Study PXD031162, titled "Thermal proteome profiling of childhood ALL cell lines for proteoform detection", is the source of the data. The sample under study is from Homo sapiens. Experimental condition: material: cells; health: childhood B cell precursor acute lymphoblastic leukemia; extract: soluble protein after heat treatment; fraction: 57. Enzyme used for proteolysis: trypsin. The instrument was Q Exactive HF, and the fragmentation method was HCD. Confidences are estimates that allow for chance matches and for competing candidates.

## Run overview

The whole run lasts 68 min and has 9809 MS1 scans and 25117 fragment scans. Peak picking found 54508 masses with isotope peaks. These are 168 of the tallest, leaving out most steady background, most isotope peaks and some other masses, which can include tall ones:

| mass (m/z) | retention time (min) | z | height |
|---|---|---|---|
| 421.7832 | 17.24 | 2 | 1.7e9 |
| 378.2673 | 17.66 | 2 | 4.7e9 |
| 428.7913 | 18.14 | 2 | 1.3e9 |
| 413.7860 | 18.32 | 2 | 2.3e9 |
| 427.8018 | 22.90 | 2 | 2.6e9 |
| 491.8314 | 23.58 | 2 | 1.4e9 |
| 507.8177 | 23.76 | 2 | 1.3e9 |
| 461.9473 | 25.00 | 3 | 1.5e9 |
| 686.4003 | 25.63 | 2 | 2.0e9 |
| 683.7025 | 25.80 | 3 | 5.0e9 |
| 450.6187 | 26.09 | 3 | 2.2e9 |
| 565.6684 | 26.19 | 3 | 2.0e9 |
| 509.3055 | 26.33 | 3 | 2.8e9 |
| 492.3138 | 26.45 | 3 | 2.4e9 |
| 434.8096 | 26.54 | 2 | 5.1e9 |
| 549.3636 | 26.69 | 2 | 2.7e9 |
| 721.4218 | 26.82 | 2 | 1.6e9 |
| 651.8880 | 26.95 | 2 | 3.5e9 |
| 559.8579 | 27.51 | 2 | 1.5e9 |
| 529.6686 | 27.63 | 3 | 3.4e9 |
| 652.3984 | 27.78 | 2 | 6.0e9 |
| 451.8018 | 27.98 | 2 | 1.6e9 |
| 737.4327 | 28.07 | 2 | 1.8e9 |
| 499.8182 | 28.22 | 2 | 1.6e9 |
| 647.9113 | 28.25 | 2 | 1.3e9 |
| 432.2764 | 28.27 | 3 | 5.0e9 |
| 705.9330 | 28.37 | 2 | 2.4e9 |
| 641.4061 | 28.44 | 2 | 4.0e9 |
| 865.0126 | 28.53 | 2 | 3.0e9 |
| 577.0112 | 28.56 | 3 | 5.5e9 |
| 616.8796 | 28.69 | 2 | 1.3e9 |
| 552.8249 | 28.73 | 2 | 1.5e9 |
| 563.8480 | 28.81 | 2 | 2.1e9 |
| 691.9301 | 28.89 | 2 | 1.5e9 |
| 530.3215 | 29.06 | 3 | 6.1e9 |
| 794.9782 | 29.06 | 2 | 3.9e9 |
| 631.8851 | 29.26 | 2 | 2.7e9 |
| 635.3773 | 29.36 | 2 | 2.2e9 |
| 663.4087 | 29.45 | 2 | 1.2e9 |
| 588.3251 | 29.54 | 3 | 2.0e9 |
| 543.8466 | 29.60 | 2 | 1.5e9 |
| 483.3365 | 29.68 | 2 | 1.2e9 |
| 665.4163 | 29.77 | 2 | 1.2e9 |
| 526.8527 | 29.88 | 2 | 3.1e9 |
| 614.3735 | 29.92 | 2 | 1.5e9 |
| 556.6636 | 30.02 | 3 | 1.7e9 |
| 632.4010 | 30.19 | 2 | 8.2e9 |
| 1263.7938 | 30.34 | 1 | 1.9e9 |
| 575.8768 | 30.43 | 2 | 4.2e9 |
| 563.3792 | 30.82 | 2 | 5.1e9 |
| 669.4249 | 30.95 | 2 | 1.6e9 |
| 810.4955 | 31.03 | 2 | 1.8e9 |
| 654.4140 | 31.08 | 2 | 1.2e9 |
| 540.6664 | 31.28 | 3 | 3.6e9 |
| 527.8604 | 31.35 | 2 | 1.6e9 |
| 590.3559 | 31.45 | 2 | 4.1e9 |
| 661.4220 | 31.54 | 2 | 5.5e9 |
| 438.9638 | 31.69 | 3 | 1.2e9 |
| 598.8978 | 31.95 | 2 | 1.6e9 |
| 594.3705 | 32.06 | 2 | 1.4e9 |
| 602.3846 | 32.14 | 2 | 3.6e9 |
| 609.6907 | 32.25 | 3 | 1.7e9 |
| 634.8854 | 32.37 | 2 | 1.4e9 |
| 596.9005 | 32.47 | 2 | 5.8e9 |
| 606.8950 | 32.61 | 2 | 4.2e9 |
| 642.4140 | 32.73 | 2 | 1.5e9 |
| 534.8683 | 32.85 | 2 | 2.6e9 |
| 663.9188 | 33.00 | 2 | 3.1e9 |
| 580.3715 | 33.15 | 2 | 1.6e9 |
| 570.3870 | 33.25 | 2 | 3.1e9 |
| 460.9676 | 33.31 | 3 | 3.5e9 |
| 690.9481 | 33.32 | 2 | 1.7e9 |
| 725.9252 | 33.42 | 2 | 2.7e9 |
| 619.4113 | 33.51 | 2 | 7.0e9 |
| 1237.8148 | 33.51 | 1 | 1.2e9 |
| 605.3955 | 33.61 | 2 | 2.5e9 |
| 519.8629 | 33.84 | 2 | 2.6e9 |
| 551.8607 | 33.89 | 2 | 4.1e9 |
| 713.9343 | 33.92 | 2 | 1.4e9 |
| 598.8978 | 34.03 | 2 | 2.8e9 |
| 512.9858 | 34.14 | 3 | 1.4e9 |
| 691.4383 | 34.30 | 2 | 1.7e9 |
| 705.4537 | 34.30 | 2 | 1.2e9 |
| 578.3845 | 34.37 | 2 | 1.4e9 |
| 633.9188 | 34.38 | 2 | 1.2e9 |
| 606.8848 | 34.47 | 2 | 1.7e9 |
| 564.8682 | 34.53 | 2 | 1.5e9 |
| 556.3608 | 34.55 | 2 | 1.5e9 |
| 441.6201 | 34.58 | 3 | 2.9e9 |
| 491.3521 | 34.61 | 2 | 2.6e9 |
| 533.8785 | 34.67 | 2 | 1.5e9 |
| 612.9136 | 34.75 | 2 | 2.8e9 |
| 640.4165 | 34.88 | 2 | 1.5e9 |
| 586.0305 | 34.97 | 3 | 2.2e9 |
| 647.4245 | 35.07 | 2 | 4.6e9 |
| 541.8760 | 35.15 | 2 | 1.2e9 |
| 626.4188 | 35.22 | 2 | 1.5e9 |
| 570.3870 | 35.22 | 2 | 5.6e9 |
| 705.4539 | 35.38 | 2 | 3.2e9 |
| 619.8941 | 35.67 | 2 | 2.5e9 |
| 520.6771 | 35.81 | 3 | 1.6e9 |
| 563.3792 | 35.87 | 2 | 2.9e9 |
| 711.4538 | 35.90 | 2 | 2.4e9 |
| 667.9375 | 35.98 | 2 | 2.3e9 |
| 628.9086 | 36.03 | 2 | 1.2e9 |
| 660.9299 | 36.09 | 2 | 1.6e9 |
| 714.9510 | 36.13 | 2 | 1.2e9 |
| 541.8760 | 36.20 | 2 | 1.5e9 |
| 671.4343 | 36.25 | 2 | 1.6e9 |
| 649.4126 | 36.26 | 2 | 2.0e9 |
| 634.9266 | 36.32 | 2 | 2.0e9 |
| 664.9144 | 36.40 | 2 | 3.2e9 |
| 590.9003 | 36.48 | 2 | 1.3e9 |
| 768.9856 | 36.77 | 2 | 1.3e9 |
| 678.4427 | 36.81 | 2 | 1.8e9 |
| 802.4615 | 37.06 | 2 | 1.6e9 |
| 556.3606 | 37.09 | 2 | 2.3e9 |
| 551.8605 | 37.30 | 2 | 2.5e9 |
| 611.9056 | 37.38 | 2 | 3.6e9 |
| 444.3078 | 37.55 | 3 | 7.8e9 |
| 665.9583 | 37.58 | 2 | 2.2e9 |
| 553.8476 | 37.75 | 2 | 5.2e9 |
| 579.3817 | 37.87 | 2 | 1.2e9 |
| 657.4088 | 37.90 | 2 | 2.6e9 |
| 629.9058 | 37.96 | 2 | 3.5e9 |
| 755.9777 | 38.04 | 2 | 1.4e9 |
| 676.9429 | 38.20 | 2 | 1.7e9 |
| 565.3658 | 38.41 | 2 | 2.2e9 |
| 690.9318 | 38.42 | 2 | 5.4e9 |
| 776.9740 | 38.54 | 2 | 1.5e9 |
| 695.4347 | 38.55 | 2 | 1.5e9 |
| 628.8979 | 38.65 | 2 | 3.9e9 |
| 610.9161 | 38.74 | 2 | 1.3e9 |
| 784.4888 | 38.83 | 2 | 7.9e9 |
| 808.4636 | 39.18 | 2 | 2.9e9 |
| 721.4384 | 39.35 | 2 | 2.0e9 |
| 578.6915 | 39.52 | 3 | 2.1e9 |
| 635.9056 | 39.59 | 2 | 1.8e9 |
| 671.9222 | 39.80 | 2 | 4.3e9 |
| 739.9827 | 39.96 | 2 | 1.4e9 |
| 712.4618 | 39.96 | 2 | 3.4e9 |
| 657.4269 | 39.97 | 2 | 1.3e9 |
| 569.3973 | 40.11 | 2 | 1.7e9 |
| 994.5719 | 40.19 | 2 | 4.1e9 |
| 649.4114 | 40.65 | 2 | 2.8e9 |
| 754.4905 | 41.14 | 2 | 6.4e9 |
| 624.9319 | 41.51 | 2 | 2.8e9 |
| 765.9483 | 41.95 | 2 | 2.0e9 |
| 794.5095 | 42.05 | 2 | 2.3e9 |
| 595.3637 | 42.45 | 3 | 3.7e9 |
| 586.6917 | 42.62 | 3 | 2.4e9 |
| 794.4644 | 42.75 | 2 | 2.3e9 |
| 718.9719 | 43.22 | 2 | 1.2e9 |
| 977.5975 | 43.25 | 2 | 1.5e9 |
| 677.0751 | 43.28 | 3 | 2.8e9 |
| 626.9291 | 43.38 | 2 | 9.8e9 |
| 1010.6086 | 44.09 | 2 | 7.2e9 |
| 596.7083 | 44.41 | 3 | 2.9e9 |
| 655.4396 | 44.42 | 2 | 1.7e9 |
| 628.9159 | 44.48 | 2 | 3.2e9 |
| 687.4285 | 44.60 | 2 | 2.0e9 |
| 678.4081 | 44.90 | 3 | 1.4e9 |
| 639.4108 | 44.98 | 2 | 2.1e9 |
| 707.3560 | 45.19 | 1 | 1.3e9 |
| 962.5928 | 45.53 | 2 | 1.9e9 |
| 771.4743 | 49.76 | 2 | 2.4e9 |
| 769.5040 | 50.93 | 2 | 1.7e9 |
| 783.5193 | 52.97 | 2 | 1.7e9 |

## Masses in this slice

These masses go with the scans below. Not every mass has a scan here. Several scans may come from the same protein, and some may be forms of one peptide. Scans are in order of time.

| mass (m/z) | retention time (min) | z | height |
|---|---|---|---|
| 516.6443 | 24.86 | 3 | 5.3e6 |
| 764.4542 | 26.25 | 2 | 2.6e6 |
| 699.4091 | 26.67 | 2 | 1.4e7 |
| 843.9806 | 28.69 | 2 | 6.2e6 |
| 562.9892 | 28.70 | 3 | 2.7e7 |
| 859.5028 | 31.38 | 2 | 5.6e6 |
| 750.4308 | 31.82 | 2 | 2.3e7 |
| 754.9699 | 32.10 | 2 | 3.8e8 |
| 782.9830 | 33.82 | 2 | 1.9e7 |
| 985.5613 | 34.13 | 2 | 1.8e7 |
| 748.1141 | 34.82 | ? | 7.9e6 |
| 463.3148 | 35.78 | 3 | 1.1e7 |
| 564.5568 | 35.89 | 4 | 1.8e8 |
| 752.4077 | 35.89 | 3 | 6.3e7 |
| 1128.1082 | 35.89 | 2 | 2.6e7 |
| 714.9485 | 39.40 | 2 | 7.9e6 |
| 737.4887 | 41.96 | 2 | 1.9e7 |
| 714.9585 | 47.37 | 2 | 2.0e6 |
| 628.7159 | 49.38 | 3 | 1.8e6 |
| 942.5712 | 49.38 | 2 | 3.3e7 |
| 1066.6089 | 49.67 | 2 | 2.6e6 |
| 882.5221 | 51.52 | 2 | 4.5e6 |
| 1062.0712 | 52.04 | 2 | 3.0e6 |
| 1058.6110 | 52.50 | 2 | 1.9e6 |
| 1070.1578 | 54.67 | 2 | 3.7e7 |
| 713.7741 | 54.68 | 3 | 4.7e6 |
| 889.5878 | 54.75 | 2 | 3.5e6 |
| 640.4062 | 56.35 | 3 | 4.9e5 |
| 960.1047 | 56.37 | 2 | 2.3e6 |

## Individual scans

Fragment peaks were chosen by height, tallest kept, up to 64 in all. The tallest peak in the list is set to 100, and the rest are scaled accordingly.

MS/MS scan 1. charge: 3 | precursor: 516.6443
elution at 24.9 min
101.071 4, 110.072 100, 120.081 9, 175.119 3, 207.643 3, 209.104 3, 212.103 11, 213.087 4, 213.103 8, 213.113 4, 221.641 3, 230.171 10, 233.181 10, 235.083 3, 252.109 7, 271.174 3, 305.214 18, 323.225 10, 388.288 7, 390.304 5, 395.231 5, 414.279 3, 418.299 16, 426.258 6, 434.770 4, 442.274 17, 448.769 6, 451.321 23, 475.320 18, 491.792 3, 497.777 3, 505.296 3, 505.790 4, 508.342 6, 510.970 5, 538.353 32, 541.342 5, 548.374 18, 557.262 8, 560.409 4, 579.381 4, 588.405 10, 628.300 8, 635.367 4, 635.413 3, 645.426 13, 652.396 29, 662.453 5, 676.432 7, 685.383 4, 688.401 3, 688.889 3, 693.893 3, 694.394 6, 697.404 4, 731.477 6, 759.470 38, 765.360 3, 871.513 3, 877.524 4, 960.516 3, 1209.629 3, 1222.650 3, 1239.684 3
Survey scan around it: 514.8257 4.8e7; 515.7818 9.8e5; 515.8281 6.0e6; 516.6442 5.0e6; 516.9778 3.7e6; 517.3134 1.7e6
Identified fragments: 451.321 [y1 +K[TMTpro]] | 538.353 [y2 +S] | 652.396 [y3 +N] | 395.231 [y4++ +H] | 960.516 [y6 +GN] | 418.299 [b1 +[TMTpro]-I] | 475.320 [b2 +G] | 588.405 [b3 +I] | 645.426 [b4 +G] | 759.470 [b5 +N] | 448.769 [b6++ +H] | 505.790 [b7++ +N] | 635.367 [y3-NH3] | 390.304 [a1] | 560.409 [a3] | 731.477 [a5] | 510.970 [prec-NH3+++] | 252.109 [int. NH] | 110.072 [immonium H] | 305.214 [intact tag]
Proposed peptide: [TMTpro]-IGIGNHNSK[TMTpro]
Reliability: very strong, 99%

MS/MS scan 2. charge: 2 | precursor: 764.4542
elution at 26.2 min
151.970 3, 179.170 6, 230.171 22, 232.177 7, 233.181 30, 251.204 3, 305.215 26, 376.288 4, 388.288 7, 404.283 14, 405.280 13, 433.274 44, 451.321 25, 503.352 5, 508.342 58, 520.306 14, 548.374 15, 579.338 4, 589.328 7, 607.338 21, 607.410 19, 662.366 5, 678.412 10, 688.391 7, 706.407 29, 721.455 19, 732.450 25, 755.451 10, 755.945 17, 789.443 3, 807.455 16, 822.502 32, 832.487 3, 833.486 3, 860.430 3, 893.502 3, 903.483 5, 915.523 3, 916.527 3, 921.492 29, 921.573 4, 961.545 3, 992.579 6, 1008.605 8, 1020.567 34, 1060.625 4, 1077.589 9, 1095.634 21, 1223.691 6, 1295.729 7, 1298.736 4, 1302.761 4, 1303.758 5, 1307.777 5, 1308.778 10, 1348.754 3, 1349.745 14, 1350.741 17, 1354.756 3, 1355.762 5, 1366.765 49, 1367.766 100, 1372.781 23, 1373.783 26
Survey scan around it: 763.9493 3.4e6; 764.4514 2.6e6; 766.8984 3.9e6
Identified fragments: 451.321 [y1 +K[TMTpro]] | 508.342 [y2 +G] | 607.410 [y3 +V] | 721.455 [y4 +N] | 822.502 [y5 +T] | 921.573 [y6 +V] | 1008.605 [y7 +S] | 1095.634 [y8 +S] | 433.274 [b1 +[TMTpro]-Q] | 520.306 [b2 +S] | 607.338 [b3 +S] | 706.407 [b4 +V] | 807.455 [b5 +T] | 921.492 [b6 +N] | 1020.567 [b7 +V] | 1077.589 [b8 +G] | 589.328 [b3-H2O] | 688.391 [b4-H2O] | 789.443 [b5-H2O] | 903.483 [b6-H2O] | 405.280 [a1] | 579.338 [a3] | 678.412 [a4] | 893.502 [a6] | 755.451 [prec-H2O++] | 755.945 [prec-NH3++] | 305.215 [intact tag]
Proposed peptide: [TMTpro]-QSSVTNVGK[TMTpro]
Reliability: very strong, 99%

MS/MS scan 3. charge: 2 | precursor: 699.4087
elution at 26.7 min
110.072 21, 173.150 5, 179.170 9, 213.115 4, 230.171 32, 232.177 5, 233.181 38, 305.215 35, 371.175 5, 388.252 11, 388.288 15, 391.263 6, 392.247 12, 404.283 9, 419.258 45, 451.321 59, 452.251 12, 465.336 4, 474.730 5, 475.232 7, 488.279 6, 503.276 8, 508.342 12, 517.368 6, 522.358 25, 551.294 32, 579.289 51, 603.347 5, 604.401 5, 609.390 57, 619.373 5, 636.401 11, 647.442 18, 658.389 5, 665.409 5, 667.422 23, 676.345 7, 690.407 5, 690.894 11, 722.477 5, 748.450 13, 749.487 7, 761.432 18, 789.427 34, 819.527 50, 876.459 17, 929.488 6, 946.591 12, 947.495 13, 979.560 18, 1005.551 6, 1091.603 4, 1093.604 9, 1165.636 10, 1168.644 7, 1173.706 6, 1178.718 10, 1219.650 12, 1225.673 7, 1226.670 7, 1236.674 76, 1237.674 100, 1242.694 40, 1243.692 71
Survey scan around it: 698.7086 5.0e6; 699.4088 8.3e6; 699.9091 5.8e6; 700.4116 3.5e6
Identified fragments: 451.321 [y1 +K[TMTpro]] | 522.358 [y2 +A] | 609.390 [y3 +S] | 722.477 [y4 +I] | 819.527 [y5 +P] | 979.560 [y6 +C[Carbamidomethyl]] | 419.258 [b1 +[TMTpro]-N] | 579.289 [b2 +C[Carbamidomethyl]] | 676.345 [b3 +P] | 789.427 [b4 +I] | 876.459 [b5 +S] | 947.495 [b6 +A] | 929.488 [b6-H2O] | 391.263 [a1] | 551.294 [a2] | 761.432 [a4] | 690.407 [prec-H2O++] | 690.894 [prec-NH3++] | 371.175 [int. C[Carbamidomethyl]PI] | 305.215 [intact tag]
Proposed peptide: [TMTpro]-NC[Carbamidomethyl]PISAK[TMTpro]
Reliability: very strong, 99%

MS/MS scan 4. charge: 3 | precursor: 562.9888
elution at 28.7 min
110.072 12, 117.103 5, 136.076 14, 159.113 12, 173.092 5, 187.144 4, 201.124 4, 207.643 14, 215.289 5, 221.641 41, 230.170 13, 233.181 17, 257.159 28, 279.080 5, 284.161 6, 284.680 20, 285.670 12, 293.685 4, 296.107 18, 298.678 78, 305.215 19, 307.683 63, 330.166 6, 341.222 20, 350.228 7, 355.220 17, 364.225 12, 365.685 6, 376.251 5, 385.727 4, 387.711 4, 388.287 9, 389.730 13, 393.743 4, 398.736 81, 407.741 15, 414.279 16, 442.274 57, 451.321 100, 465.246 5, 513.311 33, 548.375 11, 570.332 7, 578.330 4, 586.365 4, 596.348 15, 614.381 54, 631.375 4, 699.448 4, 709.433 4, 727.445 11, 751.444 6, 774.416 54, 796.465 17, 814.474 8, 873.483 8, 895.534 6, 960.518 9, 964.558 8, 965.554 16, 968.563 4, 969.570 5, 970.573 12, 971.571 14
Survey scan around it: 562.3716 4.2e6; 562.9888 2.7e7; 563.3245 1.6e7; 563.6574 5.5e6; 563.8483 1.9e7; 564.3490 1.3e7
Identified fragments: 451.321 [y1 +K[TMTpro]] | 614.381 [y2 +Y] | 774.416 [y3 +C[Carbamidomethyl]] | 387.711 [y3++] | 873.483 [y4 +V] | 960.518 [y5 +S] | 442.274 [b1 +[TMTpro]-H] | 221.641 [b1++] | 513.311 [b2 +A] | 257.159 [b2++] | 307.683 [b3++ +T] | 727.445 [b4 +L] | 364.225 [b4++] | 814.474 [b5 +S] | 407.741 [b5++] | 596.348 [b3-H2O] | 298.678 [b3-H2O++] | 709.433 [b4-H2O] | 355.220 [b4-H2O++] | 796.465 [b5-H2O] | 398.736 [b5-H2O++] | 895.534 [b6-H2O] | 414.279 [a1] | 586.365 [a3] | 699.448 [a4] | 173.092 [int. AT] | 201.124 [int. LS] | 110.072 [immonium H] | 136.076 [immonium Y] | 305.215 [intact tag]
Proposed peptide: [TMTpro]-HATLSVC[Carbamidomethyl]YK[TMTpro]
Reliability: very strong, 99%

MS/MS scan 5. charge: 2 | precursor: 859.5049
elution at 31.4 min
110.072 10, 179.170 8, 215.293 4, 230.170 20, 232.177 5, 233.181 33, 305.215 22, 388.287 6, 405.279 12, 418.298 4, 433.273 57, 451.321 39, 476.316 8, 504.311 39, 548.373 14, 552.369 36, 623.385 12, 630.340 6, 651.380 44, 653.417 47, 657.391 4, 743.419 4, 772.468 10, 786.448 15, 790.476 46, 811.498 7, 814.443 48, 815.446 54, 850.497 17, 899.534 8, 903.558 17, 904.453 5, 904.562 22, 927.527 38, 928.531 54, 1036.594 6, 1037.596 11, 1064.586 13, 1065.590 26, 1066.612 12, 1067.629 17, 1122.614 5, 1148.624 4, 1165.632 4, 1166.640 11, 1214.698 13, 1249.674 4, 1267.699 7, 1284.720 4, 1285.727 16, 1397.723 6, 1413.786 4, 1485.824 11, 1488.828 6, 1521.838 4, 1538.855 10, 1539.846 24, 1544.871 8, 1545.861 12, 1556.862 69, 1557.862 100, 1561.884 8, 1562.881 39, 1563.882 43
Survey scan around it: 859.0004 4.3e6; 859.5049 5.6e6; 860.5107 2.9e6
Identified fragments: 451.321 [y1 +K[TMTpro]] | 552.369 [y2 +T] | 653.417 [y3 +T] | 790.476 [y4 +H] | 903.558 [y5 +L] | 1284.720 [y8 +AFY] | 433.273 [b1 +[TMTpro]-Q] | 504.311 [b2 +A] | 651.380 [b3 +F] | 814.443 [b4 +Y] | 927.527 [b5 +L] | 1064.586 [b6 +H] | 1165.632 [b7 +T] | 772.468 [y4-H2O] | 1267.699 [y8-NH3] | 405.279 [a1] | 476.316 [a2] | 623.385 [a3] | 786.448 [a4] | 899.534 [a5] | 1036.594 [a6] | 110.072 [immonium H] | 305.215 [intact tag] | 815.446 [b4 isotope] | 904.562 [y5 isotope] | 928.531 [b5 isotope] | 1037.596 [a6 isotope] | 1065.590 [b6 isotope] | 1166.640 [b7 isotope] | 1285.727 [y8 isotope]
Proposed peptide: [TMTpro]-QAFYLHTTK[TMTpro] with an M+1 precursor
Reliability: very strong, 99%

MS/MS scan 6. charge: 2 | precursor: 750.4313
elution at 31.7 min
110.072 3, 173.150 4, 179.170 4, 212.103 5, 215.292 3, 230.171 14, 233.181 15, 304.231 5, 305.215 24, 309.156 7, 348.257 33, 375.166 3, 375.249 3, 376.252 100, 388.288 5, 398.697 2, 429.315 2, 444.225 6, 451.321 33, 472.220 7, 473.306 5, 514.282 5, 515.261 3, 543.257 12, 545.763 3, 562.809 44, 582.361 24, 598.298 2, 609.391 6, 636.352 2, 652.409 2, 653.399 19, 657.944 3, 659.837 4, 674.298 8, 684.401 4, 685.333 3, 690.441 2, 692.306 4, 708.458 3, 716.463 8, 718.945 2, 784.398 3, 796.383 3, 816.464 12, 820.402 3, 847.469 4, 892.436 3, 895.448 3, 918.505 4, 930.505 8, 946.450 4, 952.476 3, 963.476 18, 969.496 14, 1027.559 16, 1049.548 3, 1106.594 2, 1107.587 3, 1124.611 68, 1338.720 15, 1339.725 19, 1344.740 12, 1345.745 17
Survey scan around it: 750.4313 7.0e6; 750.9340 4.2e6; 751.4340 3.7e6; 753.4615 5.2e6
Identified fragments: 451.321 [y1 +K[TMTpro]] | 582.361 [y2 +M] | 653.399 [y3 +A] | 816.464 [y4 +Y] | 930.505 [y5 +N] | 1027.559 [y6 +P] | 514.282 [y6++] | 1124.611 [y7 +P] | 562.809 [y7++] | 376.252 [b1 +[TMTpro]-A] | 473.306 [b2 +P] | 684.401 [b4 +PN] | 847.469 [b5 +Y] | 918.505 [b6 +A] | 1049.548 [b7 +M] | 1107.587 [y7-NH3] | 348.257 [a1] | 212.103 [int. PN] | 309.156 [int. PPN] | 375.166 [int. PNY] | 472.220 [int. PPNY] | 543.257 [int. PPNYA] | 674.298 [int. PPNYAM] | 305.215 [intact tag]
Proposed peptide: [TMTpro]-APPNYAMK[TMTpro]
Reliability: very strong, 99%

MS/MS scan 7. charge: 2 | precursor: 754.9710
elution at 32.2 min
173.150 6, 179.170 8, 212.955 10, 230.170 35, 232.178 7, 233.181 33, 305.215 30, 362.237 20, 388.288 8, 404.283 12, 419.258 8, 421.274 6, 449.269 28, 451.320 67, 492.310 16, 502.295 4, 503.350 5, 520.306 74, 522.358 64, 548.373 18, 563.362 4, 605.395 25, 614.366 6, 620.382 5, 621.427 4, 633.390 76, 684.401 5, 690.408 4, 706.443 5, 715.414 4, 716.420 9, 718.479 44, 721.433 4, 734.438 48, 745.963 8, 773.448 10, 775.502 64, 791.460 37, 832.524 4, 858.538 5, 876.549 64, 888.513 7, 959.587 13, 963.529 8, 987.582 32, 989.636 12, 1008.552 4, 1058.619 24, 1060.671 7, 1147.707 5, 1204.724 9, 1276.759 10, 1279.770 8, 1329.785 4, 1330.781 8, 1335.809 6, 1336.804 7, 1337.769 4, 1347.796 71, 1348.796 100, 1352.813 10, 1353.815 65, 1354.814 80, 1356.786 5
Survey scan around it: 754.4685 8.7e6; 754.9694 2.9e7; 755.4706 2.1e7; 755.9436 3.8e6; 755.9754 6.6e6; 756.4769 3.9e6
Identified fragments: 451.320 [y1 +K[TMTpro]] | 522.358 [y2 +A] | 621.427 [y3 +V] | 718.479 [y4 +P] | 775.502 [y5 +G] | 876.549 [y6 +T] | 989.636 [y7 +I] | 1060.671 [y8 +A] | 1147.707 [y9 +S] | 362.237 [b1 +[TMTpro]-G] | 449.269 [b2 +S] | 520.306 [b3 +A] | 633.390 [b4 +I] | 734.438 [b5 +T] | 791.460 [b6 +G] | 888.513 [b7 +P] | 987.582 [b8 +V] | 1058.619 [b9 +A] | 858.538 [y6-H2O] | 502.295 [b3-H2O] | 773.448 [b6-H2O] | 421.274 [a2] | 492.310 [a3] | 605.395 [a4] | 706.443 [a5] | 959.587 [a8] | 745.963 [prec-H2O++] | 305.215 [intact tag]
Proposed peptide: [TMTpro]-GSAITGPVAK[TMTpro]
Reliability: very strong, 99%

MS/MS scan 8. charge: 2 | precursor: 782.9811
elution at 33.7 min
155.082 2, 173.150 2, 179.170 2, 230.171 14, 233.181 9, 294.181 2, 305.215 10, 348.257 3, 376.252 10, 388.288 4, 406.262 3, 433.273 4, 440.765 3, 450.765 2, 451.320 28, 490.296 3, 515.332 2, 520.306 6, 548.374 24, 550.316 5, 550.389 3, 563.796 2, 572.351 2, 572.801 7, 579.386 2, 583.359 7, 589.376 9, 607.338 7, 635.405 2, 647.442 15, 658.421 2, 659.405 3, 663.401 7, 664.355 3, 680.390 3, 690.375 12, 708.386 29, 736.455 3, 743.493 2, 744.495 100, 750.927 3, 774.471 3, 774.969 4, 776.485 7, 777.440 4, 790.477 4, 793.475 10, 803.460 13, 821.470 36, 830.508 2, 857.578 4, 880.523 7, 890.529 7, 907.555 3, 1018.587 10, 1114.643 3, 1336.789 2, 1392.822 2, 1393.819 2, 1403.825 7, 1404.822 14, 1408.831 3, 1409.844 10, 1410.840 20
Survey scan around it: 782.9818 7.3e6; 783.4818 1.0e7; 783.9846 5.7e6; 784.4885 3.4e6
Identified fragments: 451.320 [y1 +K[TMTpro]] | 550.389 [y2 +V] | 647.442 [y3 +P] | 744.495 [y4 +P] | 857.578 [y5 +L] | 376.252 [b1 +[TMTpro]-A] | 433.273 [b2 +G] | 520.306 [b3 +S] | 607.338 [b4 +S] | 708.386 [b5 +T] | 821.470 [b6 +L] | 1114.643 [b9 +PPV] | 690.375 [b5-H2O] | 803.460 [b6-H2O] | 348.257 [a1] | 680.390 [a5] | 793.475 [a6] | 774.471 [prec-NH3++] | 294.181 [int. PPV] | 305.215 [intact tag] | 774.969 [prec-NH3++ isotope]
Proposed peptide: [TMTpro]-AGSSTLPPVK[TMTpro]
Reliability: very strong, 99%

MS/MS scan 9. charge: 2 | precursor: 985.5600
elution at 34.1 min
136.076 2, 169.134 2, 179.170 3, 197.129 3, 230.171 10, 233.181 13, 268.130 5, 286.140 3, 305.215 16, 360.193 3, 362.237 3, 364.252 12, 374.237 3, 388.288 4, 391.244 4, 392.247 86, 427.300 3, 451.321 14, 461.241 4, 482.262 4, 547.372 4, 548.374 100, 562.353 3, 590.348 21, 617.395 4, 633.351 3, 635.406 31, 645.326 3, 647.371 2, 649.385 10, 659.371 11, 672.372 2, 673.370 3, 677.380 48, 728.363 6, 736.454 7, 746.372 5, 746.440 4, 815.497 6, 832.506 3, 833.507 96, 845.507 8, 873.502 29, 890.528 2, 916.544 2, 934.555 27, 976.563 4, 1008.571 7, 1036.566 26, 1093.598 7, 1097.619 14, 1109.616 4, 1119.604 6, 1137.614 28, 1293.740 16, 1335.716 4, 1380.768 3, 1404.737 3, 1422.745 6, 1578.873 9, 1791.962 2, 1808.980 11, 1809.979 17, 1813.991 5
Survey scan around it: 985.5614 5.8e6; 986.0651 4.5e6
Identified fragments: 451.321 [y1 +K[TMTpro]] | 548.374 [y2 +P] | 635.406 [y3 +S] | 736.454 [y4 +T] | 833.507 [y5 +P] | 934.555 [y6 +T] | 1097.619 [y7 +Y] | 1293.740 [y9 +PV] | 647.371 [y9++] | 1380.768 [y10 +S] | 1578.873 [y12 +PT] | 392.247 [b1 +[TMTpro]-S] | 590.348 [b3 +PT] | 677.380 [b4 +S] | 873.502 [b6 +PV] | 1036.566 [b7 +Y] | 1137.614 [b8 +T] | 1335.716 [b10 +PT] | 1422.745 [b11 +S] | 617.395 [y3-H2O] | 815.497 [y5-H2O] | 916.544 [y6-H2O] | 659.371 [b4-H2O] | 1119.604 [b8-H2O] | 1404.737 [b11-H2O] | 364.252 [a1] | 562.353 [a3] | 649.385 [a4] | 845.507 [a6] | 1008.571 [a7] | 1109.616 [a8] | 976.563 [prec-H2O++] | 169.134 [int. PV-CO] | 197.129 [int. PV] | 268.130 [int. PTS-H2O] | 286.140 [int. PTS] | 360.193 [int. PVY] | 461.241 [int. PVYT] | 482.262 [int. PTSPV] | 645.326 [int. PTSPVY] | 136.076 [immonium Y] | 305.215 [intact tag]
Proposed peptide: [TMTpro]-SPTSPVYTPTSPK[TMTpro]
Reliability: very strong, 99%

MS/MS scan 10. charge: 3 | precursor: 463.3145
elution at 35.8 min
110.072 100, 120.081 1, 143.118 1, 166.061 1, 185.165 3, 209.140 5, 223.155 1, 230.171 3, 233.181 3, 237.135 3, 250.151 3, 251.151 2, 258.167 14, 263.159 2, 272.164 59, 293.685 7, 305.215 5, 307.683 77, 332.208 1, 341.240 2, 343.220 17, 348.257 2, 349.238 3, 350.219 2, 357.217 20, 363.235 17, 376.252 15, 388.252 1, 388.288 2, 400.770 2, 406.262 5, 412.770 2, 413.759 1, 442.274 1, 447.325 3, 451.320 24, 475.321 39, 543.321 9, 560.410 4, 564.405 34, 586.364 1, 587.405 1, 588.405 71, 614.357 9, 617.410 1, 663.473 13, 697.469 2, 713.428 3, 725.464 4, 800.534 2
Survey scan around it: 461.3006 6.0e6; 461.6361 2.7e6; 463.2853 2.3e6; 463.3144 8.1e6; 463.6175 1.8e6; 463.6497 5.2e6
Identified fragments: 451.320 [y1 +K[TMTpro]] | 564.405 [y2 +L] | 663.473 [y3 +V] | 800.534 [y4 +H] | 400.770 [y4++] | 376.252 [b1 +[TMTpro]-A] | 475.321 [b2 +V] | 588.405 [b3 +L] | 725.464 [b4 +H] | 363.235 [b4++] | 412.770 [b5++ +V] | 348.257 [a1] | 447.325 [a2] | 560.410 [a3] | 697.469 [a4] | 209.140 [int. HV-CO] | 223.155 [int. LH-CO] | 237.135 [int. HV] | 251.151 [int. LH] | 350.219 [int. VLH] | 110.072 [immonium H] | 305.215 [intact tag]
Proposed peptide: [TMTpro]-AVLHVLK[TMTpro]
Reliability: very strong, 99%

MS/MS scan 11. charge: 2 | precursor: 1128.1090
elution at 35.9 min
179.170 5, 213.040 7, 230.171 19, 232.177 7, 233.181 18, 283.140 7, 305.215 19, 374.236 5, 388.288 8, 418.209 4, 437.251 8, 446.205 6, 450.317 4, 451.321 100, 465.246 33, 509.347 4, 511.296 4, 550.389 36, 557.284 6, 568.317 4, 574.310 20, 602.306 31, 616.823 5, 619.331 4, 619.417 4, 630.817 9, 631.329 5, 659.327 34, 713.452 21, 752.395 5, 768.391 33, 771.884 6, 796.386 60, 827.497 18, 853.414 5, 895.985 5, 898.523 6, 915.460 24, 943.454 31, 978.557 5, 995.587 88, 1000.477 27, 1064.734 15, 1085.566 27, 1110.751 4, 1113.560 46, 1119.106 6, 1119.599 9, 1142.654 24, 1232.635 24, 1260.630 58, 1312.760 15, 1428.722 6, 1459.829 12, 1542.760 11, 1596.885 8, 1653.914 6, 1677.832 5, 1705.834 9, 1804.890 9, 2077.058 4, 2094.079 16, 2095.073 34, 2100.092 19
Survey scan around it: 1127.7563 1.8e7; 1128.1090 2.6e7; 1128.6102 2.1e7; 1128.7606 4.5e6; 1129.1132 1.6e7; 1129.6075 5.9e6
Identified fragments: 451.321 [y1 +K[TMTpro]] | 550.389 [y2 +V] | 713.452 [y3 +Y] | 827.497 [y4 +N] | 995.587 [y6 +PA] | 1142.654 [y7 +F] | 1312.760 [y9 +GL] | 1459.829 [y10 +F] | 1596.885 [y11 +H] | 1653.914 [y12 +G] | 895.985 [y13++ +H] | 465.246 [b1 +[TMTpro]-C[Carbamidomethyl]] | 602.306 [b2 +H] | 659.327 [b3 +G] | 796.386 [b4 +H] | 943.454 [b5 +F] | 1000.477 [b6 +G] | 1113.560 [b7 +L] | 557.284 [b7++] | 1260.630 [b8 +F] | 630.817 [b8++] | 1428.722 [b10 +PA] | 1542.760 [b11 +N] | 771.884 [b11++] | 1705.834 [b12 +Y] | 853.414 [b12++] | 1804.890 [b13 +V] | 978.557 [y6-NH3] | 437.251 [a1] | 574.310 [a2] | 631.329 [a3] | 768.391 [a4] | 915.460 [a5] | 1085.566 [a7] | 1232.635 [a8] | 1677.832 [a12] | 1119.106 [prec-H2O++] | 1119.599 [prec-NH3++] | 283.140 [int. PAN] | 446.205 [int. PANY] | 305.215 [intact tag]
Proposed peptide: [TMTpro]-C[Carbamidomethyl]HGHFGLFPANYVK[TMTpro]
Reliability: very strong, 99%

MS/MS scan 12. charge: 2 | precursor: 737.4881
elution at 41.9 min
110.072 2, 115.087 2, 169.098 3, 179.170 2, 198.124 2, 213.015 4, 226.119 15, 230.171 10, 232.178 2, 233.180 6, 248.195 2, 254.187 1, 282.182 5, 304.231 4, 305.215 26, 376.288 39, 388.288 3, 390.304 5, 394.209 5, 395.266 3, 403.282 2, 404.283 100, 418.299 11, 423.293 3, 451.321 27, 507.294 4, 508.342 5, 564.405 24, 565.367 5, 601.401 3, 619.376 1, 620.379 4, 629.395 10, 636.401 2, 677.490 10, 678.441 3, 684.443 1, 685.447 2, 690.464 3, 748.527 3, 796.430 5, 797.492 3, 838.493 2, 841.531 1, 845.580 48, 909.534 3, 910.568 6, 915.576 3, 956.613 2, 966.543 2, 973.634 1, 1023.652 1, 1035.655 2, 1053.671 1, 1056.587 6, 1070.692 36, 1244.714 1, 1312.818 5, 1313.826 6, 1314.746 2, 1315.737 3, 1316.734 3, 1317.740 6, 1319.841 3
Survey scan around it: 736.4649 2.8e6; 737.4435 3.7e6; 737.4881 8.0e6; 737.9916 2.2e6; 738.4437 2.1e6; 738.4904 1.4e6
Identified fragments: 451.321 [y1 +K[TMTpro]] | 564.405 [y2 +L] | 677.490 [y3 +I] | 748.527 [y4 +A] | 845.580 [y5 +P] | 423.293 [y5++] | 973.634 [y6 +Q] | 1070.692 [y7 +P] | 404.283 [b1 +[TMTpro]-V] | 629.395 [b3 +PQ] | 797.492 [b5 +PA] | 910.568 [b6 +I] | 1023.652 [b7 +L] | 956.613 [y6-NH3] | 1053.671 [y7-NH3] | 376.288 [a1] | 601.401 [a3] | 169.098 [int. PA] | 198.124 [int. PQ-CO] | 226.119 [int. PQ] | 282.182 [int. PAI] | 394.209 [int. PQPA] | 395.266 [int. PAIL] | 507.294 [int. PQPAI] | 620.379 [int. PQPAIL] | 305.215 [intact tag]
Proposed peptide: [TMTpro]-VPQPAILK[TMTpro]
Reliability: very strong, 99%

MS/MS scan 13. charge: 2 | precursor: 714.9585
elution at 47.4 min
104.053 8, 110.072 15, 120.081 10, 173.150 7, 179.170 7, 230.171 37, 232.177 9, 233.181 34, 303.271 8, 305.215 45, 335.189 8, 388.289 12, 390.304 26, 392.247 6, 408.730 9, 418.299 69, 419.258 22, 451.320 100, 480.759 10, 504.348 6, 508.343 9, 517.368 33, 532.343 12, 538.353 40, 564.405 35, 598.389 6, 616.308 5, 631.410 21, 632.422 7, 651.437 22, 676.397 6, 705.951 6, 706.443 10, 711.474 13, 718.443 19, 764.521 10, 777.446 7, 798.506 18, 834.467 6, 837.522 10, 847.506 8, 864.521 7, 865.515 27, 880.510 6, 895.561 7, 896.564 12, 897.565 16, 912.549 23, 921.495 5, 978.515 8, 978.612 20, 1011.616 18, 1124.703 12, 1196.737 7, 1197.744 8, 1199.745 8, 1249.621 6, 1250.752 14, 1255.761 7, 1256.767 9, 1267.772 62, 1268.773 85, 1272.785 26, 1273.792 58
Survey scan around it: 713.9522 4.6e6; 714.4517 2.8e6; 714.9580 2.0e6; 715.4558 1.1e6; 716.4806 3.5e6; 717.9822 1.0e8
Identified fragments: 451.320 [y1 +K[TMTpro]] | 564.405 [y2 +L] | 711.474 [y3 +F] | 798.506 [y4 +S] | 912.549 [y5 +N] | 1011.616 [y6 +V] | 418.299 [b1 +[TMTpro]-L] | 517.368 [b2 +V] | 631.410 [b3 +N] | 718.443 [b4 +S] | 865.515 [b5 +F] | 847.506 [b5-H2O] | 390.304 [a1] | 837.522 [a5] | 705.951 [prec-H2O++] | 706.443 [prec-NH3++] | 120.081 [immonium F] | 305.215 [intact tag]
Proposed peptide: [TMTpro]-LVNSFLK[TMTpro]
Reliability: very strong, 99%

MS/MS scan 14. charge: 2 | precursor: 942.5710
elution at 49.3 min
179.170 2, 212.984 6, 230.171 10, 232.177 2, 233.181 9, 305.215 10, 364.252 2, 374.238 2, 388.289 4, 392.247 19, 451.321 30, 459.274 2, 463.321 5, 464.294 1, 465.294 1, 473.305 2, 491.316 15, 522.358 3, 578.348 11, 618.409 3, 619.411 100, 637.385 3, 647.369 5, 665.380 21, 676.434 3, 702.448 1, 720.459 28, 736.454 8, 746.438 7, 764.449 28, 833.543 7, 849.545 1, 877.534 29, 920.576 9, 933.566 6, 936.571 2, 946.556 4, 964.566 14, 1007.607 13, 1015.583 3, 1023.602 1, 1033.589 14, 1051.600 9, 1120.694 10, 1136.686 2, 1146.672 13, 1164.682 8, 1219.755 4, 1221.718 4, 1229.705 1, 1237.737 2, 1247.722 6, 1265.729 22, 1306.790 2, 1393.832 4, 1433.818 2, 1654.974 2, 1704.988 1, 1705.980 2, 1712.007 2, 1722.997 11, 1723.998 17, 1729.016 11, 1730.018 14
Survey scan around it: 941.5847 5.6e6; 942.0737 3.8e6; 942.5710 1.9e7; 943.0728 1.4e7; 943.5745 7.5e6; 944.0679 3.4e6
Identified fragments: 451.321 [y1 +K[TMTpro]] | 522.358 [y2 +A] | 619.411 [y3 +P] | 720.459 [y4 +T] | 833.543 [y5 +L] | 920.576 [y6 +S] | 1007.607 [y7 +S] | 1120.694 [y8 +L] | 1219.755 [y9 +V] | 1306.790 [y10 +S] | 1393.832 [y11 +S] | 392.247 [b1 +[TMTpro]-S] | 491.316 [b2 +V] | 578.348 [b3 +S] | 665.380 [b4 +S] | 764.449 [b5 +V] | 877.534 [b6 +L] | 964.566 [b7 +S] | 1051.600 [b8 +S] | 1164.682 [b9 +L] | 1265.729 [b10 +T] | 1433.818 [b12 +PA] | 702.448 [y4-H2O] | 473.305 [b2-H2O] | 647.369 [b4-H2O] | 746.438 [b5-H2O] | 946.556 [b7-H2O] | 1033.589 [b8-H2O] | 1146.672 [b9-H2O] | 1247.722 [b10-H2O] | 364.252 [a1] | 463.321 [a2] | 637.385 [a4] | 736.454 [a5] | 936.571 [a7] | 1023.602 [a8] | 1136.686 [a9] | 1237.737 [a10] | 933.566 [prec-H2O++] | 305.215 [intact tag]
Proposed peptide: [TMTpro]-SVSSVLSSLTPAK[TMTpro]
Reliability: very strong, 99%

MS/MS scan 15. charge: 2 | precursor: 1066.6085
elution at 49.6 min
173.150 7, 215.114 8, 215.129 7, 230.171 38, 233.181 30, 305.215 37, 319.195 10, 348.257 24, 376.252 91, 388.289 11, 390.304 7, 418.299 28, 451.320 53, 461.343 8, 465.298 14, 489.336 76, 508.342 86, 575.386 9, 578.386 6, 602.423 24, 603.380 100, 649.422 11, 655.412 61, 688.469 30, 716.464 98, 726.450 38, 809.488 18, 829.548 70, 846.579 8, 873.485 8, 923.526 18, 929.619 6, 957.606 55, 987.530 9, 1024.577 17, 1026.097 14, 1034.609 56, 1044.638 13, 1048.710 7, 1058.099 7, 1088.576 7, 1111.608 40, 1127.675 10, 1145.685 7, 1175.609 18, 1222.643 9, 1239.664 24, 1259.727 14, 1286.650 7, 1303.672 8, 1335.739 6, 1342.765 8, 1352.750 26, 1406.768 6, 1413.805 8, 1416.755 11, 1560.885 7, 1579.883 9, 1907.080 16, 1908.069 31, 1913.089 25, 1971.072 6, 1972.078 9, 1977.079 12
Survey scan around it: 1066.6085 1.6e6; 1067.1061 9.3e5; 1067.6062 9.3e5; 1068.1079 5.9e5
Identified fragments: 451.320 [y1 +K[TMTpro]] | 508.342 [y2 +G] | 655.412 [y3 +F] | 726.450 [y4 +A] | 873.485 [y5 +M[Oxidation]] | 987.530 [y6 +N] | 1088.576 [y7 +T] | 1175.609 [y8 +S] | 1303.672 [y9 +Q] | 1416.755 [y10 +L] | 376.252 [b1 +[TMTpro]-A] | 489.336 [b2 +L] | 603.380 [b3 +N] | 716.464 [b4 +I] | 829.548 [b5 +L] | 957.606 [b6 +Q] | 1044.638 [b7 +S] | 1145.685 [b8 +T] | 1259.727 [b9 +N] | 1406.768 [b10 +M[Oxidation]] | 809.488 [y5-CH4SO] | 923.526 [y6-CH4SO] | 1024.577 [y7-CH4SO] | 1111.608 [y8-CH4SO] | 1239.664 [y9-CH4SO] | 1286.650 [y9-NH3] | 1352.750 [y10-CH4SO] | 1579.883 [y12-CH4SO] | 1127.675 [b8-H2O] | 1342.765 [b10-CH4SO] | 1413.805 [b11-CH4SO] | 348.257 [a1] | 461.343 [a2] | 575.386 [a3] | 688.469 [a4] | 1034.609 [prec-CH4SO++] | 1058.099 [prec-NH3++] | 305.215 [intact tag]
Proposed peptide: [TMTpro]-ALNILQSTNM[Oxidation]AFGK[TMTpro]
Reliability: very strong, 99%

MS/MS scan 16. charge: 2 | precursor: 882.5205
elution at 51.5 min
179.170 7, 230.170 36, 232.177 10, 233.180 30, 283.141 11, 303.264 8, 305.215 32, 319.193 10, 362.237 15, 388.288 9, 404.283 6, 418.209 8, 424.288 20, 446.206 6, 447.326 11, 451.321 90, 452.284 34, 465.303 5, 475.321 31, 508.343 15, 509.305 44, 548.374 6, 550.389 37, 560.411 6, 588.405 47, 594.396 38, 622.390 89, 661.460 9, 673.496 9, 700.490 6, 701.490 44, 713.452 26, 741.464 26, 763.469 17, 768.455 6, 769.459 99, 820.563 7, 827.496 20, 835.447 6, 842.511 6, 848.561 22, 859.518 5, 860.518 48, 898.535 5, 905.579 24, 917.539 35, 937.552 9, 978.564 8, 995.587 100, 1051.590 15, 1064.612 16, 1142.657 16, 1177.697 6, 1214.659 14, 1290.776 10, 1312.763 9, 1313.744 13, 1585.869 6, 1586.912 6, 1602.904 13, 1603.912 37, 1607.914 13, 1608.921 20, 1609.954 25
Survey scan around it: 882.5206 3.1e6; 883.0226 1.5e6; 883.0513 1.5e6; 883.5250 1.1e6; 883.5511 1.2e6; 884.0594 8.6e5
Against scan 11, this peptide measures about 491.18 Da lighter. Shared peaks include scan 11's y1, y2, y3, y4, y6, y7 and y9. Shifted by that mass: scan 11's b5 to 452.284 (b1 here), b6 to 509.305 (b2 here), b7 to 622.390 (b3 here), b8 to 769.459 (b4 here), b10 to 937.552 (b6 here).
Identified fragments: 451.321 [y1 +K[TMTpro]] | 550.389 [y2 +V] | 713.452 [y3 +Y] | 827.496 [y4 +N] | 898.535 [y5 +A] | 995.587 [y6 +P] | 1142.657 [y7 +F] | 1312.763 [y9 +GL] | 452.284 [b1 +[TMTpro]-F] | 509.305 [b2 +G] | 622.390 [b3 +L] | 769.459 [b4 +F] | 937.552 [b6 +PA] | 1051.590 [b7 +N] | 1214.659 [b8 +Y] | 978.564 [y6-NH3] | 424.288 [a1] | 594.396 [a3] | 741.464 [a4] | 283.141 [int. PAN] | 446.206 [int. PANY] | 305.215 [intact tag]
Proposed peptide: [TMTpro]-FGLFPANYVK[TMTpro]
Reliability: very strong, 99%

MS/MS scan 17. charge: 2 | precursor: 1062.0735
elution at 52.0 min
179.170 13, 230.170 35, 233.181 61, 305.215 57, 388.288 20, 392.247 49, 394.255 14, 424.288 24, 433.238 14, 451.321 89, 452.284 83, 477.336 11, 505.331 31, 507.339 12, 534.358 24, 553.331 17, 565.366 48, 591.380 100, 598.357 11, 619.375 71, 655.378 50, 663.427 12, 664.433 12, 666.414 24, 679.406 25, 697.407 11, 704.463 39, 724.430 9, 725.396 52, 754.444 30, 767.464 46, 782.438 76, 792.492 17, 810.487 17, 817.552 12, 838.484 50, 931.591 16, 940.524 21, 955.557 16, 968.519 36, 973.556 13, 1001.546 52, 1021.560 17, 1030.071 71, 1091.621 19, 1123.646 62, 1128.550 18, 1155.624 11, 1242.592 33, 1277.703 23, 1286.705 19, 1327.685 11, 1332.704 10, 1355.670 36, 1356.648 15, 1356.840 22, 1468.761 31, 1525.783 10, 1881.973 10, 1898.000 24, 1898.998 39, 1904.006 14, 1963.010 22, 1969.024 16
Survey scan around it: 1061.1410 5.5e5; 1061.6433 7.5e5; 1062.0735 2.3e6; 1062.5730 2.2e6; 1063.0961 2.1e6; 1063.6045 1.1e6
Identified fragments: 451.321 [y1 +K[TMTpro]] | 598.357 [y2 +M[Oxidation]] | 655.378 [y3 +G] | 1155.624 [y7] | 392.247 [b1 +[TMTpro]-S] | 505.331 [b2 +L] | 619.375 [b3 +N] | 782.438 [b4 +Y] | 968.519 [b5 +W] | 1128.550 [b6 +C[Carbamidomethyl]] | 1242.592 [b7 +N] | 1355.670 [b8 +L] | 1468.761 [b9 +L] | 1525.783 [b10 +G] | 534.358 [y2-CH4SO] | 704.463 [y4-CH4SO] | 817.552 [y5-CH4SO] | 931.591 [y6-CH4SO] | 1091.621 [y7-CH4SO] | 1277.703 [y8-CH4SO] | 477.336 [a2] | 591.380 [a3] | 754.444 [a4] | 940.524 [a5] | 1327.685 [a8] | 1030.071 [prec-CH4SO++] | 305.215 [intact tag]
Proposed peptide: [TMTpro]-SLNYWC[Carbamidomethyl]NLLGM[Oxidation]K[TMTpro]
Reliability: very strong, 99%
Another precursor seems to contribute: [TMTpro]-FIC[Carbamidomethyl]IYPAYLNNK[TMTpro]/2 at m/z 1062.60, with 565.366 [b2] | 679.406 [y3] | 725.396 [b3] | 792.492 [y4] | 838.484 [b4] | 955.557 [y5] | 1001.546 [b5] | 1123.646 [y7] | 1286.705 [y8] | 1332.704 [b8]

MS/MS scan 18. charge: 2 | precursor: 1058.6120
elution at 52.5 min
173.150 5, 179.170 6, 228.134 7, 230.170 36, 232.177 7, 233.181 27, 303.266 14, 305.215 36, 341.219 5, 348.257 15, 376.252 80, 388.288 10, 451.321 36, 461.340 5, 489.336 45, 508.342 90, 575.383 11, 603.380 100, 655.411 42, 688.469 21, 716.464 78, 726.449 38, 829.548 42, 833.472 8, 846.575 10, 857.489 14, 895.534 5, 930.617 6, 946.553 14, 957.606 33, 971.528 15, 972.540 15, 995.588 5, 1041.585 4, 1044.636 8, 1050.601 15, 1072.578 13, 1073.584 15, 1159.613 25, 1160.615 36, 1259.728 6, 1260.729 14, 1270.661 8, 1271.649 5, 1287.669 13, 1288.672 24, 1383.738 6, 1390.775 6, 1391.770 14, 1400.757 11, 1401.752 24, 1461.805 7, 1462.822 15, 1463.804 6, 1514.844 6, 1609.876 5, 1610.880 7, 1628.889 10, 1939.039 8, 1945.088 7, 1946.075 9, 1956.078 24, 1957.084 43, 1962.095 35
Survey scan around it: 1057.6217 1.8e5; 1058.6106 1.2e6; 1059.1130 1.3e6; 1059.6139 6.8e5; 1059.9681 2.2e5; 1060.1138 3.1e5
Against scan 15, this peptide measures about 15.99 Da lighter. Recurring here: scan 15's b5, b6, b7, b9, y1, y2, y3 and y4. Shifted by that mass: that scan's b10 to 1390.775, y5 to 857.489, y6 to 971.528, y7 to 1072.578, y8 to 1159.613.
Identified fragments: 451.321 [y1 +K[TMTpro]] | 508.342 [y2 +G] | 655.411 [y3 +F] | 726.449 [y4 +A] | 857.489 [y5 +M] | 971.528 [y6 +N] | 1072.578 [y7 +T] | 1159.613 [y8 +S] | 1287.669 [y9 +Q] | 1400.757 [y10 +L] | 376.252 [b1 +[TMTpro]-A] | 489.336 [b2 +L] | 603.380 [b3 +N] | 716.464 [b4 +I] | 829.548 [b5 +L] | 957.606 [b6 +Q] | 1044.636 [b7 +S] | 1259.728 [b9 +TN] | 1390.775 [b10 +M] | 1461.805 [b11 +A] | 1383.738 [y10-NH3] | 1609.876 [y12-H2O] | 348.257 [a1] | 461.340 [a2] | 575.383 [a3] | 688.469 [a4] | 228.134 [int. LN] | 341.219 [int. LNI] | 305.215 [intact tag] | 972.540 [y6 isotope] | 1073.584 [y7 isotope] | 1160.615 [y8 isotope] | 1610.880 [y12-H2O isotope]
Proposed peptide: [TMTpro]-ALNILQSTNMAFGK[TMTpro]
Reliability: very strong, 99%

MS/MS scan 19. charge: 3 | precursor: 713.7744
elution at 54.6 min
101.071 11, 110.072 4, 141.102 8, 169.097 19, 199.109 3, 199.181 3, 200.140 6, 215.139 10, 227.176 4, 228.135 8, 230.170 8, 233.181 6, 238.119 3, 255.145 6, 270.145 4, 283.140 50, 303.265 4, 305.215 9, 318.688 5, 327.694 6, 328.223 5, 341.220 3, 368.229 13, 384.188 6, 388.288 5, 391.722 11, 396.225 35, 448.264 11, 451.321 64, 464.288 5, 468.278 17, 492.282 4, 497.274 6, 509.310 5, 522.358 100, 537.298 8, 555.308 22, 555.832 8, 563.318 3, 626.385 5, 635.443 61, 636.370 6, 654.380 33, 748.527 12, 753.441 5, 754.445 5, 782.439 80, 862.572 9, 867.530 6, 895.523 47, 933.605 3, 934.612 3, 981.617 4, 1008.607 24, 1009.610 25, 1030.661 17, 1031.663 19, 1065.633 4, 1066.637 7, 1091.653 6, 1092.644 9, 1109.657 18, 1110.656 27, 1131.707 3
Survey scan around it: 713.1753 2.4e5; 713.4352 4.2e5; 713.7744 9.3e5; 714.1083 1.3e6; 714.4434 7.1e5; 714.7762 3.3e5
Identified fragments: 451.321 [y1 +K[TMTpro]] | 522.358 [y2 +A] | 635.443 [y3 +L] | 748.527 [y4 +L] | 862.572 [y5 +N] | 933.605 [y6 +A] | 1030.661 [y7 +P] | 1131.707 [y8 +T] | 468.278 [b1 +[TMTpro]-Y] | 555.308 [b2 +S] | 654.380 [b3 +V] | 782.439 [b4 +Q] | 895.523 [b5 +L] | 1008.607 [b6 +L] | 1109.657 [b7 +T] | 537.298 [b2-H2O] | 636.370 [b3-H2O] | 1091.653 [b7-H2O] | 626.385 [a3] | 754.445 [a4] | 867.530 [a5] | 141.102 [int. PA-CO] | 169.097 [int. PA] | 199.109 [int. TP] | 199.181 [int. LL-CO] | 200.140 [int. VQ-CO] | 215.139 [int. LT] | 227.176 [int. LL] | 228.135 [int. VQ] | 270.145 [int. TPA] | 283.140 [int. PAN] | 328.223 [int. LLT] | 341.220 [int. VQL] | 384.188 [int. TPAN] | 396.225 [int. PANL] | 509.310 [int. PANLL] | 101.071 [immonium Q] | 305.215 [intact tag] | 934.612 [y6 isotope] | 1009.610 [b6 isotope] | 1031.663 [y7 isotope]
Proposed peptide: [TMTpro]-YSVQLLTPANLLAK[TMTpro]
Reliability: very strong, 99%

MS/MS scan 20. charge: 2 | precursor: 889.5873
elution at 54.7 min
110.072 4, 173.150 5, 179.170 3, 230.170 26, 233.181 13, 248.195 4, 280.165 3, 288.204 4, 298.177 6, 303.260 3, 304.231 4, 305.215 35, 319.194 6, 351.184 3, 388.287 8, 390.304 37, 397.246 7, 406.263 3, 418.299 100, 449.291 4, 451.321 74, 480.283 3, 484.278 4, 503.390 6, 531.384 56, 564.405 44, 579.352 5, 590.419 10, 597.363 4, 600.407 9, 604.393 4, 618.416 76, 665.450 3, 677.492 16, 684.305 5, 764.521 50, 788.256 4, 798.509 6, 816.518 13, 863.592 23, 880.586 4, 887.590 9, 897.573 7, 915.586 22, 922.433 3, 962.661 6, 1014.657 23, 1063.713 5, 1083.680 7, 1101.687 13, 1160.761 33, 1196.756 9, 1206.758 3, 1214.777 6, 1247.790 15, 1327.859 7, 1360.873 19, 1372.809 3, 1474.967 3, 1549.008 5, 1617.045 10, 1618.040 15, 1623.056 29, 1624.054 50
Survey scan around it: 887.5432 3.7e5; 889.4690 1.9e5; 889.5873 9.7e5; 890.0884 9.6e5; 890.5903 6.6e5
Identified fragments: 451.321 [y1 +K[TMTpro]] | 564.405 [y2 +L] | 677.492 [y3 +I] | 764.521 [y4 +S] | 863.592 [y5 +V] | 962.661 [y6 +V] | 1063.713 [y7 +T] | 1160.761 [y8 +P] | 1247.790 [y9 +S] | 1360.873 [y10 +L] | 418.299 [b1 +[TMTpro]-I] | 531.384 [b2 +L] | 618.416 [b3 +S] | 816.518 [b5 +PT] | 915.586 [b6 +V] | 1014.657 [b7 +V] | 1101.687 [b8 +S] | 1214.777 [b9 +I] | 1327.859 [b10 +L] | 600.407 [b3-H2O] | 798.509 [b5-H2O] | 897.573 [b6-H2O] | 1083.680 [b8-H2O] | 1196.756 [b9-H2O] | 390.304 [a1] | 503.390 [a2] | 590.419 [a3] | 887.590 [a6] | 880.586 [prec-H2O++] | 280.165 [int. LSP-H2O] | 298.177 [int. LSP] | 397.246 [int. PTVV] | 484.278 [int. PTVVS] | 597.363 [int. PTVVSI] | 305.215 [intact tag]
Proposed peptide: [TMTpro]-ILSPTVVSILK[TMTpro]
Reliability: very strong, 99%

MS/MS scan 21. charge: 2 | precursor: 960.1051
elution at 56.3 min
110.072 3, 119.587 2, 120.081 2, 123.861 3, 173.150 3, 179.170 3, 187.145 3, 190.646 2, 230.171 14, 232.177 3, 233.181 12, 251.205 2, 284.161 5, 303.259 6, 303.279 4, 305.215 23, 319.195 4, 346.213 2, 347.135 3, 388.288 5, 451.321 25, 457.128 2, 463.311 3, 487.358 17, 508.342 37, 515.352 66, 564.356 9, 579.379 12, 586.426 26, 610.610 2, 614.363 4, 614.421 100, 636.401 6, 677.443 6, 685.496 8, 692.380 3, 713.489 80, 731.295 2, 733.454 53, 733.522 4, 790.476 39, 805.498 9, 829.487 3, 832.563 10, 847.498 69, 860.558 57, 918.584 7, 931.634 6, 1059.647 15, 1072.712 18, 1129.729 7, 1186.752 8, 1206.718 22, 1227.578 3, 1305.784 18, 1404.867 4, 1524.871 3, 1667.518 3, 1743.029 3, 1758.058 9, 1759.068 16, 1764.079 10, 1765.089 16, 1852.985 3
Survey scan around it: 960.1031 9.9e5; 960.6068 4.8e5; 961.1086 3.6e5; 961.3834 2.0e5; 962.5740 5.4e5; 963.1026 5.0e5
Identified fragments: 451.321 [y1 +K[TMTpro]] | 508.342 [y2 +G] | 579.379 [y3 +A] | 636.401 [y4 +G] | 733.454 [y5 +P] | 790.476 [y6 +G] | 847.498 [y7 +G] | 1059.647 [y9 +VL] | 1206.718 [y10 +F] | 1305.784 [y11 +V] | 1404.867 [y12 +V] | 515.352 [b2 +[TMTpro]-PL] | 614.421 [b3 +V] | 713.489 [b4 +V] | 860.558 [b5 +F] | 1072.712 [b7 +VL] | 1129.729 [b8 +G] | 1186.752 [b9 +G] | 487.358 [a2] | 586.426 [a3] | 685.496 [a4] | 832.563 [a5] | 346.213 [int. VVF] | 120.081 [immonium F] | 305.215 [intact tag]
Proposed peptide: [TMTpro]-PLVVFVLGGPGAGK[TMTpro]
Reliability: very strong, 99%

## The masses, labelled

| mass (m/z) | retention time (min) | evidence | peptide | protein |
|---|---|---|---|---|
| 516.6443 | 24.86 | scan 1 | [TMTpro]-IGIGNHNSK[TMTpro] | RTF1 |
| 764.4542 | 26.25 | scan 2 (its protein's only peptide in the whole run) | [TMTpro]-QSSVTNVGK[TMTpro] | ARHGAP11A (rests on one peptide) |
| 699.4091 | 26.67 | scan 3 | [TMTpro]-NC[Carbamidomethyl]PISAK[TMTpro] | MACF1 |
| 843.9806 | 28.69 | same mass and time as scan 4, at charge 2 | [TMTpro]-HATLSVC[Carbamidomethyl]YK[TMTpro] | MTA1 |
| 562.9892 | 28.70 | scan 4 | [TMTpro]-HATLSVC[Carbamidomethyl]YK[TMTpro] | MTA1 |
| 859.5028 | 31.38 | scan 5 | [TMTpro]-QAFYLHTTK[TMTpro] with an M+1 precursor | MTA1 |
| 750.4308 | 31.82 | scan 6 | [TMTpro]-APPNYAMK[TMTpro] | RTF1 |
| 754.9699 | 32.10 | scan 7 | [TMTpro]-GSAITGPVAK[TMTpro] | RPL23 |
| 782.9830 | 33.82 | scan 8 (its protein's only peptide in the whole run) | [TMTpro]-AGSSTLPPVK[TMTpro] | ARFGEF1 (rests on one peptide) |
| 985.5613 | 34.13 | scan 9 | [TMTpro]-SPTSPVYTPTSPK[TMTpro] | POLR2A |
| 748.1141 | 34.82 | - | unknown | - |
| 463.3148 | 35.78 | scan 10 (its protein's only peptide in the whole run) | [TMTpro]-AVLHVLK[TMTpro] | EPG5 (rests on one peptide) |
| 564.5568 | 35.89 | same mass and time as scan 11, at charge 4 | [TMTpro]-C[Carbamidomethyl]HGHFGLFPANYVK[TMTpro] | HCLS1 |
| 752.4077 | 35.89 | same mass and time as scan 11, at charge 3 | [TMTpro]-C[Carbamidomethyl]HGHFGLFPANYVK[TMTpro] | HCLS1 |
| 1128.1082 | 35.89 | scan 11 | [TMTpro]-C[Carbamidomethyl]HGHFGLFPANYVK[TMTpro] | HCLS1 |
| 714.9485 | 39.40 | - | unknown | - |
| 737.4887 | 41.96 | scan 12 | [TMTpro]-VPQPAILK[TMTpro] | POLR2A |
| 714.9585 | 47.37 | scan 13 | [TMTpro]-LVNSFLK[TMTpro] | CAPNS1 |
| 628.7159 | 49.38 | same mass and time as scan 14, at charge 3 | [TMTpro]-SVSSVLSSLTPAK[TMTpro] | MTA1 |
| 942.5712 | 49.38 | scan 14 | [TMTpro]-SVSSVLSSLTPAK[TMTpro] | MTA1 |
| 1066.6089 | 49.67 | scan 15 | [TMTpro]-ALNILQSTNM[Oxidation]AFGK[TMTpro] | RFC5 |
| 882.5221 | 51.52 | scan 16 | [TMTpro]-FGLFPANYVK[TMTpro] | HCLS1 |
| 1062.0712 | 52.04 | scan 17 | [TMTpro]-SLNYWC[Carbamidomethyl]NLLGM[Oxidation]K[TMTpro] | GLOD4 |
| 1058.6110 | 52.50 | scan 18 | [TMTpro]-ALNILQSTNMAFGK[TMTpro] | RFC5 |
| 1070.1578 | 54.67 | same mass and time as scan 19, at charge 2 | [TMTpro]-YSVQLLTPANLLAK[TMTpro] | RUVBL1 |
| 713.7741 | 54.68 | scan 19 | [TMTpro]-YSVQLLTPANLLAK[TMTpro] | RUVBL1 |
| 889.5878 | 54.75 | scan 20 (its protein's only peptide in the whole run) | [TMTpro]-ILSPTVVSILK[TMTpro] | KIF11 (rests on one peptide) |
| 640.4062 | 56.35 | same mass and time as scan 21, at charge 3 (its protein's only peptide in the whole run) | [TMTpro]-PLVVFVLGGPGAGK[TMTpro] | CMPK1 (rests on one peptide) |
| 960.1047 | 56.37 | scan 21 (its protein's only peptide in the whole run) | [TMTpro]-PLVVFVLGGPGAGK[TMTpro] | CMPK1 (rests on one peptide) |

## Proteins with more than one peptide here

- Scans 1 and 6: 2 peptides of RNA polymerase-associated protein RTF1 homolog (RTF1, Q92541). These scans cover residues 389-397 and 505-512 of its 710 residues.
- Scans 4, 5 and 14: 3 peptides of Metastasis-associated protein MTA1 (MTA1, Q13330). These scans cover residues 62-70, 469-477 and 555-567 of its 715 residues.
- Scans 9 and 12: 2 peptides of DNA-directed RNA polymerase II subunit RPB1 (POLR2A, P24928). These scans cover residues 574-581 and 1896-1908 of its 1970 residues.
- Scans 11 and 16: 2 peptides of Hematopoietic lineage cell-specific protein (HCLS1, P14317). These scans cover residues 470-483 of its 486 residues.